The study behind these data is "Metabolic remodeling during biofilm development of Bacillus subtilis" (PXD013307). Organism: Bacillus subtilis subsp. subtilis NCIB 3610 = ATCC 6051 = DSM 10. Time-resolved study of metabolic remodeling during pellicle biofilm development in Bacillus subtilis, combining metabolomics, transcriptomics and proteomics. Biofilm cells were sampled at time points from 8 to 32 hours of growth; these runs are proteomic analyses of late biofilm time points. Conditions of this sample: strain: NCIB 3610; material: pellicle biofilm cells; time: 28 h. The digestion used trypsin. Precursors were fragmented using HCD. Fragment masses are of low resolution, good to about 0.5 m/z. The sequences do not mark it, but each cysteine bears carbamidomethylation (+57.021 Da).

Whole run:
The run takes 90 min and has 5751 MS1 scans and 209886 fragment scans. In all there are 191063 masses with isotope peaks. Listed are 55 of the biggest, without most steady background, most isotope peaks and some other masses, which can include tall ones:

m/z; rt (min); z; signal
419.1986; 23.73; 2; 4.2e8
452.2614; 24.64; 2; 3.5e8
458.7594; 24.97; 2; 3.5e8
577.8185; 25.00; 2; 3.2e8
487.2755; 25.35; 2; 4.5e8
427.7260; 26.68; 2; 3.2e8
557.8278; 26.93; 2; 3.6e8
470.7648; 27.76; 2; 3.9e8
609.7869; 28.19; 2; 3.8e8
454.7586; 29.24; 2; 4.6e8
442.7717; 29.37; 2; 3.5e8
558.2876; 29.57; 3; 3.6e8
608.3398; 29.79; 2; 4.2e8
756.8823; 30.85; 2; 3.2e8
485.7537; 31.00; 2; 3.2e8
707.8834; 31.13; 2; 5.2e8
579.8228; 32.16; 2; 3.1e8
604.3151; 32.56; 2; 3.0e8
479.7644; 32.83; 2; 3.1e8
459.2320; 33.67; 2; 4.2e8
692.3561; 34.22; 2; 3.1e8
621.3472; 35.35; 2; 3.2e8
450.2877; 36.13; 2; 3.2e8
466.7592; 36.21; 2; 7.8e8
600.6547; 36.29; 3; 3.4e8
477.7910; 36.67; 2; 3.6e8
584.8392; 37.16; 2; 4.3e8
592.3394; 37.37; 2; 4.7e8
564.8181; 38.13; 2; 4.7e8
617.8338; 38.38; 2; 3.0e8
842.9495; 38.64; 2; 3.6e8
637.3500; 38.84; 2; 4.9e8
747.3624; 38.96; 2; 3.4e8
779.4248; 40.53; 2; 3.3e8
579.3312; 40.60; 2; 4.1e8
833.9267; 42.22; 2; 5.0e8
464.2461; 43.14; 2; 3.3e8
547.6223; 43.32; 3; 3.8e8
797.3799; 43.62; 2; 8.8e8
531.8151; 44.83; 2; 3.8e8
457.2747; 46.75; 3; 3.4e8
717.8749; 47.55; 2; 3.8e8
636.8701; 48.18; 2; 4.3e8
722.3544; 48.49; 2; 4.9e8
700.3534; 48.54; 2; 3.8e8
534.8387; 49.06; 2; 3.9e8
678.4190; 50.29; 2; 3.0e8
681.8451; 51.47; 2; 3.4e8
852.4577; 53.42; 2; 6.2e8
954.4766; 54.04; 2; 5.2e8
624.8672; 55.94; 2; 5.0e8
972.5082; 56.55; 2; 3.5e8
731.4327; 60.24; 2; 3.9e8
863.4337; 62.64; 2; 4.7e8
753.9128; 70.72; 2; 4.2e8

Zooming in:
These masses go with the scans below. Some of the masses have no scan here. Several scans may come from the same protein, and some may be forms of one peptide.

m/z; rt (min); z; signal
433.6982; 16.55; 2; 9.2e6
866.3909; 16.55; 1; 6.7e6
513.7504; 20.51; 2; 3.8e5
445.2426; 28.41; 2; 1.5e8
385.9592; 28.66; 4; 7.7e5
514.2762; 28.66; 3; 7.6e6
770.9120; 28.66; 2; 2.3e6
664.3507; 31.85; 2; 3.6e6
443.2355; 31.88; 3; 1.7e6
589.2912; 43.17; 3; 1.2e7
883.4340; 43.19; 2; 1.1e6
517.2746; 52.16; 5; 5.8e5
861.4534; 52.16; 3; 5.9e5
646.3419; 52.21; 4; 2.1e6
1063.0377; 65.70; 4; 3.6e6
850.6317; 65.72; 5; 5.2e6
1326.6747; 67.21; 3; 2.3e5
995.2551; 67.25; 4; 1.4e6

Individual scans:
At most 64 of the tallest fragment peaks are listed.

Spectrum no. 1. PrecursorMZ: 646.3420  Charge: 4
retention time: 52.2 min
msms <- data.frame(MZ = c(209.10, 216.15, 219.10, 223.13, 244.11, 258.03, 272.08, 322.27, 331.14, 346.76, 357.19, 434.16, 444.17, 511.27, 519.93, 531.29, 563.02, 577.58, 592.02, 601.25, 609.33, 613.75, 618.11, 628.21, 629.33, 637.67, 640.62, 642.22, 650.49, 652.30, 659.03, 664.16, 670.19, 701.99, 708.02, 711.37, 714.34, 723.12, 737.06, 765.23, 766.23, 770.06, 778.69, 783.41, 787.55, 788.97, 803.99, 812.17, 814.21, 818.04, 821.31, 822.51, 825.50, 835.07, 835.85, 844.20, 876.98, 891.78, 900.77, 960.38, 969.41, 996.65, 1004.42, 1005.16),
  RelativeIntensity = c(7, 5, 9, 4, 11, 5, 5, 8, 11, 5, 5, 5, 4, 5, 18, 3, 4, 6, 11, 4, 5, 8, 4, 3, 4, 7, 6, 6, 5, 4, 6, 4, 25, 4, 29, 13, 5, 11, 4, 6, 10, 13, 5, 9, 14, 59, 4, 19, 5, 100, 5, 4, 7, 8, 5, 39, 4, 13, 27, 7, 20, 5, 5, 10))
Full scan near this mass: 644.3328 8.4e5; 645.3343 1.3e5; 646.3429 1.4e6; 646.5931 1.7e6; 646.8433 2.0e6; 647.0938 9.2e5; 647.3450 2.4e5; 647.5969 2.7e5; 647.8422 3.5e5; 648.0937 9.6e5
Suggested sequence: MSGWLAHILEQYDNNRLIRPR
Estimated confidence: 99%
From: Citrate synthase 2 (citZ, P39120)
Interpreted peaks: y2 = 272.08; y10++ = 659.03; y11++ = 723.12; y12++ = 787.55; y13++ = 844.20; y14++ = 900.77; y15++ = 969.41; y16+++ = 670.19; y17+++ = 708.02; y18+++ = 770.06; y19+++ = 788.97; y20+++ = 818.04; b2 = 219.10; b7 = 783.41; b4-H2O = 444.17

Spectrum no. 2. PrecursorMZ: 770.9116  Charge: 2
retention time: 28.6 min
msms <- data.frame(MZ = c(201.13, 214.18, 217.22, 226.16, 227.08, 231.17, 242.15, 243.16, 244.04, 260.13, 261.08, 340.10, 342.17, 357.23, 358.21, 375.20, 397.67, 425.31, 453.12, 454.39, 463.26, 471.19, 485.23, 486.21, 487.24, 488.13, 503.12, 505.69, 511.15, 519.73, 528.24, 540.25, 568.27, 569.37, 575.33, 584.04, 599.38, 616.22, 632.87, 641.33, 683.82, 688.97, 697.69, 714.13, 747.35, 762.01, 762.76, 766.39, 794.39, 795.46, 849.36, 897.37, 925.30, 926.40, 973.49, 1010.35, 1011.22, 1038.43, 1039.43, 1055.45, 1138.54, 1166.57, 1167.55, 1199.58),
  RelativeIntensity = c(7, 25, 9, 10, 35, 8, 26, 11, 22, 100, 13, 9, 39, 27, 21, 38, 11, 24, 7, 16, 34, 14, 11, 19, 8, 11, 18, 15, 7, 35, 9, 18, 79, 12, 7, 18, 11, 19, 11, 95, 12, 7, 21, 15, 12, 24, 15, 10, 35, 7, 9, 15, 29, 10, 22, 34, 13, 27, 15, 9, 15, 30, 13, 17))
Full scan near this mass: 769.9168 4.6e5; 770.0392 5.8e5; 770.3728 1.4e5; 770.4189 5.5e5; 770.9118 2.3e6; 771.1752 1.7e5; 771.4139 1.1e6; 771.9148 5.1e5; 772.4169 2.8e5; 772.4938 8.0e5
Suggested sequence: GRKPEPEMLQDLK
Estimated confidence: 99%
From: Coproporphyrin III ferrochelatase (cpfC, P32396)
Interpreted peaks: y2 = 260.13; y3 = 375.20; y4 = 503.12; y5 = 616.22; y6 = 747.35; y8 = 973.49; y10 = 1199.58; b2 = 214.18; b3 = 342.17; b5 = 568.27; b7 = 794.39; b7++ = 397.67; b8 = 925.30; b8++ = 463.26; b9 = 1038.43; b9++ = 519.73; b10 = 1166.57; b11++ = 641.33; y2-H2O = 242.15; y4-H2O = 485.23; y4-NH3 = 486.21; b12-H2O++ = 688.97; a5 = 540.25; a7 = 766.39; a8 = 897.37; a10 = 1138.54; precursor-H2O++ = 762.01; b5 isotope = 569.37; b7 isotope = 795.46; b8 isotope = 926.40; b9 isotope = 1039.43; b10 isotope = 1167.55

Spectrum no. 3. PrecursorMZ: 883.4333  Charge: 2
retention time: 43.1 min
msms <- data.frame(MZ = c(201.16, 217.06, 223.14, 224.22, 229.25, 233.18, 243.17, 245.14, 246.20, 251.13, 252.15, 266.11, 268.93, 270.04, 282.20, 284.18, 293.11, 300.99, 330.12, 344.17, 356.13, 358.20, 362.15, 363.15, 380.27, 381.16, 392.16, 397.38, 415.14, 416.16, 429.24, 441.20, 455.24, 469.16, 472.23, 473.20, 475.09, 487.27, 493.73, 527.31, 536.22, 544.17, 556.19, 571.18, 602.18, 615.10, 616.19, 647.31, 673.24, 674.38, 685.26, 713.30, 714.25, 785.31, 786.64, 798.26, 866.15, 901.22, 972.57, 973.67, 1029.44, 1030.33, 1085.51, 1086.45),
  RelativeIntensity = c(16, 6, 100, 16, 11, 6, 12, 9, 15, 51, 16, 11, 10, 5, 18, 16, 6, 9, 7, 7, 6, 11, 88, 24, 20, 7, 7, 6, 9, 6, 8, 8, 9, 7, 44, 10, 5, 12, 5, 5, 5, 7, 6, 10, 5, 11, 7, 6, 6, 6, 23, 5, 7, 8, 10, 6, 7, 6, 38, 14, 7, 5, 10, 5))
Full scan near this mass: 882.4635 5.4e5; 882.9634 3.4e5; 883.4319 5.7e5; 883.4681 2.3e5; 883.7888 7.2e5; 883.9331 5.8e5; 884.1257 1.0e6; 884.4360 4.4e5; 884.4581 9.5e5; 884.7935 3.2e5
Suggested sequence: HIEPFIEDAVAEMHK
Estimated confidence: 99%
From: Coproporphyrin III ferrochelatase (cpfC, P32396)
Interpreted peaks: y2 = 284.18; y3 = 415.14; y4 = 544.17; y5 = 615.10; y6 = 714.25; y7 = 785.31; y9 = 1029.44; b2 = 251.13; b3 = 380.27; y2-H2O = 266.11; y4-NH3 = 527.31; b2-H2O = 233.18; b3-H2O = 362.15; a2 = 223.14; b3-H2O isotope = 363.15; b3 isotope = 381.16; y9 isotope = 1030.33

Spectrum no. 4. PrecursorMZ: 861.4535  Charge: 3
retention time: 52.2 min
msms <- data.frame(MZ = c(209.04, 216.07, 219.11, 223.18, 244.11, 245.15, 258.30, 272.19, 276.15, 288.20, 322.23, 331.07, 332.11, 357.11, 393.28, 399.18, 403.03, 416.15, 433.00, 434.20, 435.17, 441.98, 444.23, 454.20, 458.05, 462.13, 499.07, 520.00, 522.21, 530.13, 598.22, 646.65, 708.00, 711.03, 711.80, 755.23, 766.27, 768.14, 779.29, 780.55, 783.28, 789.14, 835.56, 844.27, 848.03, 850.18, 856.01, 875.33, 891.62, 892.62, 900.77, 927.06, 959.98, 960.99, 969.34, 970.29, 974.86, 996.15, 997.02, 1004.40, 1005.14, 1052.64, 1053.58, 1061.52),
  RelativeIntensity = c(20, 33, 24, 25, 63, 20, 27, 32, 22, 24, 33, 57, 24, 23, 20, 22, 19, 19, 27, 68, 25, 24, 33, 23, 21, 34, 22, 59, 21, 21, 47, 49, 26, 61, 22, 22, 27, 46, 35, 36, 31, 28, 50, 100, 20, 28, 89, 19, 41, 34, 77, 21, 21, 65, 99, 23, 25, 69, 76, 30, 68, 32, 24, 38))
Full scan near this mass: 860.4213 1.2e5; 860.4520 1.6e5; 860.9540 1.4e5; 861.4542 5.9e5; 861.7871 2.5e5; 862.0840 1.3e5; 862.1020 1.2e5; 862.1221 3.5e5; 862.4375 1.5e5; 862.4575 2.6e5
The same neutral mass as scan 1, at another charge and at about the same time. Recurring here: that scan's b2, b7, y2, y13++, y14++, y15++, y17+++ and y19+++.
Suggested sequence: MSGWLAHILEQYDNNRLIRPR
Estimated confidence: 90%
From: Citrate synthase 2 (citZ, P39120)
Interpreted peaks: y2 = 272.19; y8++ = 520.00; y13++ = 844.27; y14++ = 900.77; y15++ = 969.34; y15+++ = 646.65; y16++ = 1004.40; y17++ = 1061.52; y17+++ = 708.00; y19+++ = 789.14; b2 = 219.11; b3 = 276.15; b4 = 462.13; b7 = 783.28

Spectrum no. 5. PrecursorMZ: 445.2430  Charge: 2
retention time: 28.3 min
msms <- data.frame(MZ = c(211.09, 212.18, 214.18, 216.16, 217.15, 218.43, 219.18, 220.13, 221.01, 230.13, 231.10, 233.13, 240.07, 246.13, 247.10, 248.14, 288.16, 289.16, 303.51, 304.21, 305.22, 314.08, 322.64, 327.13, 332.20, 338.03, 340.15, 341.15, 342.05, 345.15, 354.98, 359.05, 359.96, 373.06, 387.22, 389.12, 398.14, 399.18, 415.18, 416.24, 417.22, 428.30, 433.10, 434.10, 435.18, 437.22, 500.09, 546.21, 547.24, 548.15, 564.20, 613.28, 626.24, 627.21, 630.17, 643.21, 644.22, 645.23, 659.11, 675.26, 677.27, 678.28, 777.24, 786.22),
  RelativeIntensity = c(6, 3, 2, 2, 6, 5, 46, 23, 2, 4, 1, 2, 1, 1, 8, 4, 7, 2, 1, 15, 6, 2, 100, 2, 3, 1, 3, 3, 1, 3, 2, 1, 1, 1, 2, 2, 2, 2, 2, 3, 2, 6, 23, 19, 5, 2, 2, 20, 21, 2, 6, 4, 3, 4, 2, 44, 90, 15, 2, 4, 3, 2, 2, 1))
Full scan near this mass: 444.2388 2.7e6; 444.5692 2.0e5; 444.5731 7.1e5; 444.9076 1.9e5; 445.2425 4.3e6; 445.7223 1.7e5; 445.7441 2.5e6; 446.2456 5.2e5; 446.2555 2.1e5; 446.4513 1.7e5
Suggested sequence: FVPIEER
Estimated confidence: 70%
From: Citrate synthase 2 (citZ, P39120), if the peptide is right
Interpreted peaks: y2 = 304.21; y3 = 433.10; y4 = 546.21; y5 = 643.21; y5++ = 322.64; b2 = 247.10; y3-H2O = 415.18; y5-NH3 = 626.24; a2 = 219.18

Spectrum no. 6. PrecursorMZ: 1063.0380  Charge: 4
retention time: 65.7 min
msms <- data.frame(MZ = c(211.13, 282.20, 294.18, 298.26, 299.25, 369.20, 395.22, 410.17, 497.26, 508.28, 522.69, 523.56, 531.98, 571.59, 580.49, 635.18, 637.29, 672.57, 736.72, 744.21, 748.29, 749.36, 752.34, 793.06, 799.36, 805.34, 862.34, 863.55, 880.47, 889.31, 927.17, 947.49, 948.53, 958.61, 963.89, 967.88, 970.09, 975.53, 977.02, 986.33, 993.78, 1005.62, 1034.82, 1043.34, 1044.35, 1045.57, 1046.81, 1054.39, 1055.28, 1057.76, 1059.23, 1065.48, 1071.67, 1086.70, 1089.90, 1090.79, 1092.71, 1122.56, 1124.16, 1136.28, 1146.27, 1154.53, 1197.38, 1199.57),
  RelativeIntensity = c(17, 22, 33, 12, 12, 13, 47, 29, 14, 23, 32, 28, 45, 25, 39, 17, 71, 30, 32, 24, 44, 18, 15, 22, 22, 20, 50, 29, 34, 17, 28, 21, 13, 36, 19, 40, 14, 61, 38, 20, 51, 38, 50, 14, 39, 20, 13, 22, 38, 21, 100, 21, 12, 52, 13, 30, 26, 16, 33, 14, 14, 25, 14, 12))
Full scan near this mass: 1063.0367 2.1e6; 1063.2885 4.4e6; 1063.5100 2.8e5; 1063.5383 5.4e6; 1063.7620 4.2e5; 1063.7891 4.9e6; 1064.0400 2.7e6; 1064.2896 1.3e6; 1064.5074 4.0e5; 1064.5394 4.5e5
Suggested sequence: DRYEAIGGISPLAQITEQQAHNLEQHLNEIQDEITFK
Estimated confidence: 99%
From: Coproporphyrin III ferrochelatase (cpfC, P32396)
Interpreted peaks: y2 = 294.18; y3 = 395.22; y4 = 508.28; y5 = 637.29; y6 = 752.34; y7 = 880.47; y8++ = 497.26; y9 = 1122.56; y18++ = 1089.90; y19++ = 1154.53; y22+++ = 889.31; y23+++ = 927.17; b5 = 635.18; b6 = 748.29; b7 = 805.34; b8 = 862.34; b9 = 975.53; b10++ = 531.98; b11++ = 580.49; b13++ = 672.57; b14++ = 736.72; b15++ = 793.06; b20++ = 1071.67; b22++ = 1197.38; b28+++ = 1043.34; a9 = 947.49; b6 isotope = 749.36

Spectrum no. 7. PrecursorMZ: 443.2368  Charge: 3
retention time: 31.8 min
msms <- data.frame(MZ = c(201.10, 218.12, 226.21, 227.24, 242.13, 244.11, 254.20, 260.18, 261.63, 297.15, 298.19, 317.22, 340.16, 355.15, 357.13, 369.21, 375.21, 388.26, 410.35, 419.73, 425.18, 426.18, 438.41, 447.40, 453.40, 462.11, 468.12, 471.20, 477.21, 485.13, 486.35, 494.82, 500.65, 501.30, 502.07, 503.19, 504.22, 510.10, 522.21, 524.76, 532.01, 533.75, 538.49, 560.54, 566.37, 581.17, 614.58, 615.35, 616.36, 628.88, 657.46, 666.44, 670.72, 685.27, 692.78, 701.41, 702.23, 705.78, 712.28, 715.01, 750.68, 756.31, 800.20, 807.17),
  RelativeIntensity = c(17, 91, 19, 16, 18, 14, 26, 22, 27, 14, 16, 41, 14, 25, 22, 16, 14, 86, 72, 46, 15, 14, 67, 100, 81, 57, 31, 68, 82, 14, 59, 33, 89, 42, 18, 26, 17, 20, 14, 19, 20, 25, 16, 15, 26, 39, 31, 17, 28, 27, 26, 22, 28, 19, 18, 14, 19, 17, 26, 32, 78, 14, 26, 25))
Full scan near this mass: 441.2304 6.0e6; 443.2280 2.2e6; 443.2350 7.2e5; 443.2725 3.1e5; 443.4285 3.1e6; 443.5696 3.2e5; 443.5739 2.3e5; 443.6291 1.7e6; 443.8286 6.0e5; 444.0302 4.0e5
Relative to scan 2, this peptide measures about 213.12 Da lighter. Shared peaks include scan 2's y2, y3, y4 and y5. Shifted by that mass: that scan's b5 to 355.15 (b3 here), b7 to 581.17 (b5 here), b8 to 712.28 (b6 here).
Suggested sequence: KPEPEMLQDLK
Estimated confidence: 99%
From: Coproporphyrin III ferrochelatase (cpfC, P32396)
Interpreted peaks: y2 = 260.18; y3 = 375.21; y4 = 503.19; y5 = 616.36; b2 = 226.21; b3 = 355.15; b5 = 581.17; b6 = 712.28; b8++ = 477.21

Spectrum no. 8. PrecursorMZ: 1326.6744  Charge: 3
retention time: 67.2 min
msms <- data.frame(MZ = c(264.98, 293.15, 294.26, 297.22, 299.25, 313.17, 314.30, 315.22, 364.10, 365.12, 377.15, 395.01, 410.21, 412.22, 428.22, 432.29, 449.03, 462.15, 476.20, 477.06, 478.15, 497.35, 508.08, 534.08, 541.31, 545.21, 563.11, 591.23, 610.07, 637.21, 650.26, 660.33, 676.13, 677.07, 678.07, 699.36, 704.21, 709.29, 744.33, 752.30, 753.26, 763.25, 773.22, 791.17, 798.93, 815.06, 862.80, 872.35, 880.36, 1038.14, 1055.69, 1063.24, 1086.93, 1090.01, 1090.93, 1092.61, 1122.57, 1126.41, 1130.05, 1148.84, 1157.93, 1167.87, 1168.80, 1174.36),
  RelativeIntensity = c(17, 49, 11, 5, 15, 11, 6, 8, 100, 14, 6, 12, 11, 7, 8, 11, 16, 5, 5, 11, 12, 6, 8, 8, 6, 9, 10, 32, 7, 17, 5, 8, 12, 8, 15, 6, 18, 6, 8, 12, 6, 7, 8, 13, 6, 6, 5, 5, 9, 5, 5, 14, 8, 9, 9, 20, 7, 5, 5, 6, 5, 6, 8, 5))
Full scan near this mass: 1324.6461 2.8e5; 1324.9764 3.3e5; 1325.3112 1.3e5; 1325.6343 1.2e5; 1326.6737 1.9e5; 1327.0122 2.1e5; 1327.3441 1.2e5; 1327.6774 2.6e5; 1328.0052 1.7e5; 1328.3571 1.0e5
Compared with scan 6, the neutral mass is about 271.12 Da lighter. Recurring here: scan 6's y3, y4, y5, y6, y7, y8++, y9 and y18++. Shifted by that mass: that scan's b5 to 364.10 (b3 here), b6 to 477.06 (b4 here), b7 to 534.08 (b5 here), b8 to 591.23 (b6 here), b9 to 704.21 (b7 here).
Suggested sequence: YEAIGGISPLAQITEQQAHNLEQHLNEIQDEITFK
Estimated confidence: 99%
From: Coproporphyrin III ferrochelatase (cpfC, P32396)
Interpreted peaks: y3 = 395.01; y4 = 508.08; y5 = 637.21; y6 = 752.30; y7 = 880.36; y8++ = 497.35; y9 = 1122.57; y14++ = 872.35; y18++ = 1090.01; y27+++ = 1063.24; b2 = 293.15; b3 = 364.10; b4 = 477.06; b5 = 534.08; b6 = 591.23; b7 = 704.21; b8 = 791.17; b8-H2O = 773.22; a2 = 264.98; a6 = 563.11; b3 isotope = 365.12; y6 isotope = 753.26

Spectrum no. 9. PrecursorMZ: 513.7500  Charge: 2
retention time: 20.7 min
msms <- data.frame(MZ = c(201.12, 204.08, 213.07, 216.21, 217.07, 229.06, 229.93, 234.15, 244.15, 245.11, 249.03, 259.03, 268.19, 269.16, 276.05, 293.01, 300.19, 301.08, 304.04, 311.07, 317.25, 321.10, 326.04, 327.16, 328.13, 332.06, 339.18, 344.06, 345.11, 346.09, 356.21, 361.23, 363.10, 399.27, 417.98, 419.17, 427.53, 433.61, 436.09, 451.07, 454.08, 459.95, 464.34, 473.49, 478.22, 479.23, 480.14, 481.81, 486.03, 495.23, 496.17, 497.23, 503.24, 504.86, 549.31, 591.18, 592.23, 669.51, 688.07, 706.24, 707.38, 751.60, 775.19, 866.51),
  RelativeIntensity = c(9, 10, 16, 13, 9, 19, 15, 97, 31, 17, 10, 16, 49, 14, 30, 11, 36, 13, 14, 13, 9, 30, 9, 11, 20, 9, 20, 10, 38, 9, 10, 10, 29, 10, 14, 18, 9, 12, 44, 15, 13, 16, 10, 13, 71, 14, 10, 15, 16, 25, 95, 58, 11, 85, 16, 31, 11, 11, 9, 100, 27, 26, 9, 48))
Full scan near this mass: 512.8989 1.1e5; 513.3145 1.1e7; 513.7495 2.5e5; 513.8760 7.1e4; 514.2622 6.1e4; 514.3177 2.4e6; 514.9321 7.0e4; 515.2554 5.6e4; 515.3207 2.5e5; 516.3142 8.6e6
Suggested sequence: unassigned

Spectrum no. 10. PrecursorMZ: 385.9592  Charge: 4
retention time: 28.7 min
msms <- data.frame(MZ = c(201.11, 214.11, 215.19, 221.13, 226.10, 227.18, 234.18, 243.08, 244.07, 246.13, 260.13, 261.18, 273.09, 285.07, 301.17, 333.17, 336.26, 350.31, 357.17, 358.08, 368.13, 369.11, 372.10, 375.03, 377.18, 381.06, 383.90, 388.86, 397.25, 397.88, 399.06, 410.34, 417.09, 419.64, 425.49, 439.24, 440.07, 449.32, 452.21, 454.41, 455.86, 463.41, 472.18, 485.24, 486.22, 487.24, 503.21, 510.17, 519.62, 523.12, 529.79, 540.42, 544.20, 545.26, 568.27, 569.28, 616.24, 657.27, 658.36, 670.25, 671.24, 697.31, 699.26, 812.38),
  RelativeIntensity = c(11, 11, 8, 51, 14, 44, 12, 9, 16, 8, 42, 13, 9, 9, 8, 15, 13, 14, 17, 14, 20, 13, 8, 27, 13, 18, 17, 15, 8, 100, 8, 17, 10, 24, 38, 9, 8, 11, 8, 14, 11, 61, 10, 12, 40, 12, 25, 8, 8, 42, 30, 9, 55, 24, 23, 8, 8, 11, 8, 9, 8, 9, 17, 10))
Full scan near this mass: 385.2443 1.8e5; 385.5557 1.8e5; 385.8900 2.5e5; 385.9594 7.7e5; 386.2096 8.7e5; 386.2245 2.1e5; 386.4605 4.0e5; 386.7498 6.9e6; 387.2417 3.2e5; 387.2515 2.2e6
The same neutral mass as scan 2, in a different charge state and at about the same time. The peaks in common include scan 2's b5, b7++, b8++, b9++, y2, y3, y4 and y5.
Suggested sequence: GRKPEPEMLQDLK
Estimated confidence: 99%
From: Coproporphyrin III ferrochelatase (cpfC, P32396)
Interpreted peaks: y2 = 260.13; y3 = 375.03; y4 = 503.21; y5 = 616.24; b2 = 214.11; b4 = 439.24; b5 = 568.27; b6++ = 333.17; b7++ = 397.88; b8++ = 463.41; b9++ = 519.62; y3-H2O = 357.17; y4-H2O = 485.24; b5 isotope = 569.28

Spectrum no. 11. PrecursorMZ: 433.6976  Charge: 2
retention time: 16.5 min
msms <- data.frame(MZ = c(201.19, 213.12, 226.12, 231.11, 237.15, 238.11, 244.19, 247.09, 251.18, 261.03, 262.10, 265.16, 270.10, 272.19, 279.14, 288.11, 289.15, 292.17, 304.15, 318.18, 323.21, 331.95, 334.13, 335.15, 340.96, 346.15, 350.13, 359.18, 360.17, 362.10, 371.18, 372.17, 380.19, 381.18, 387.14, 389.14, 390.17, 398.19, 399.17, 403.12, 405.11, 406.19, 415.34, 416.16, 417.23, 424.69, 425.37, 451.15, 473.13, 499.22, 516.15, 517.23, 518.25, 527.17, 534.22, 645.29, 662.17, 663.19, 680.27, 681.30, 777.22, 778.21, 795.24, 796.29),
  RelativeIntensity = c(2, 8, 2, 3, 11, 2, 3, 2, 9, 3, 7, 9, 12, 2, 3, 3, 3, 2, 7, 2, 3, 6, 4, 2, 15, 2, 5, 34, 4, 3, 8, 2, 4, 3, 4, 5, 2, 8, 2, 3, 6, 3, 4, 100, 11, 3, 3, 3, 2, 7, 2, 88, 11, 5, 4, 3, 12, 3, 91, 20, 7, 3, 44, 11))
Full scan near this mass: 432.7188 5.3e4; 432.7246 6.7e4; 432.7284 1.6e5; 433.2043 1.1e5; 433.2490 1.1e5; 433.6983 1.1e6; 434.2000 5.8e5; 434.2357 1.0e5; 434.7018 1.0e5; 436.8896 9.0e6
Suggested sequence: ADYTGPDK
Estimated confidence: 99%
From: Citrate synthase 2 (citZ, P39120)
Interpreted peaks: y2 = 262.10; y3 = 359.18; y4 = 416.16; y5 = 517.23; y6 = 680.27; y6++ = 340.96; y7 = 795.24; b3 = 350.13; b4 = 451.15; y2-H2O = 244.19; y5-H2O = 499.22; y7-H2O = 777.22; y4-H2O or y7++ = 398.19; y3 isotope = 360.17; y4 isotope = 417.23; y5 isotope = 518.25; y6 isotope = 681.30; y7 isotope = 796.29

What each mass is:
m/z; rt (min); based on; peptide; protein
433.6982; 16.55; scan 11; ADYTGPDK; citZ
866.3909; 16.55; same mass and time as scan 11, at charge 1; ADYTGPDK; citZ
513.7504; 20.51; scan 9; unknown; -
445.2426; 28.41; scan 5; FVPIEER (uncertain); citZ, if the peptide is right
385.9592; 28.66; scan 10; GRKPEPEMLQDLK; cpfC
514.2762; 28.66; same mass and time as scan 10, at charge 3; GRKPEPEMLQDLK; cpfC
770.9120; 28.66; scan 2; GRKPEPEMLQDLK; cpfC
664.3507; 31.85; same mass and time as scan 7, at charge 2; KPEPEMLQDLK; cpfC
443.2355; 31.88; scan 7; KPEPEMLQDLK; cpfC
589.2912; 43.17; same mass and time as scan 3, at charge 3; HIEPFIEDAVAEMHK; cpfC
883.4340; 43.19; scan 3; HIEPFIEDAVAEMHK; cpfC
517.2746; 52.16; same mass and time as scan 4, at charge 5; MSGWLAHILEQYDNNRLIRPR; citZ
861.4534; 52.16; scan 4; MSGWLAHILEQYDNNRLIRPR; citZ
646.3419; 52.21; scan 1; MSGWLAHILEQYDNNRLIRPR; citZ
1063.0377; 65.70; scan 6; DRYEAIGGISPLAQITEQQAHNLEQHLNEIQDEITFK; cpfC
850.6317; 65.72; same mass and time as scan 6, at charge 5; DRYEAIGGISPLAQITEQQAHNLEQHLNEIQDEITFK; cpfC
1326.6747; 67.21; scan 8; YEAIGGISPLAQITEQQAHNLEQHLNEIQDEITFK; cpfC
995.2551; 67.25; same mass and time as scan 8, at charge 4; YEAIGGISPLAQITEQQAHNLEQHLNEIQDEITFK; cpfC

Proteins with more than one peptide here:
- Scans 1, 4 and 11: 2 peptides of Citrate synthase 2 (citZ, P39120). These scans cover residues 334-362 of its 372 residues. Scan 5 may belong here too.
- Scans 2, 3, 6, 7, 8 and 10: 5 peptides of Coproporphyrin III ferrochelatase (cpfC, P32396). These scans cover residues 32-81 and 88-102 of its 310 residues.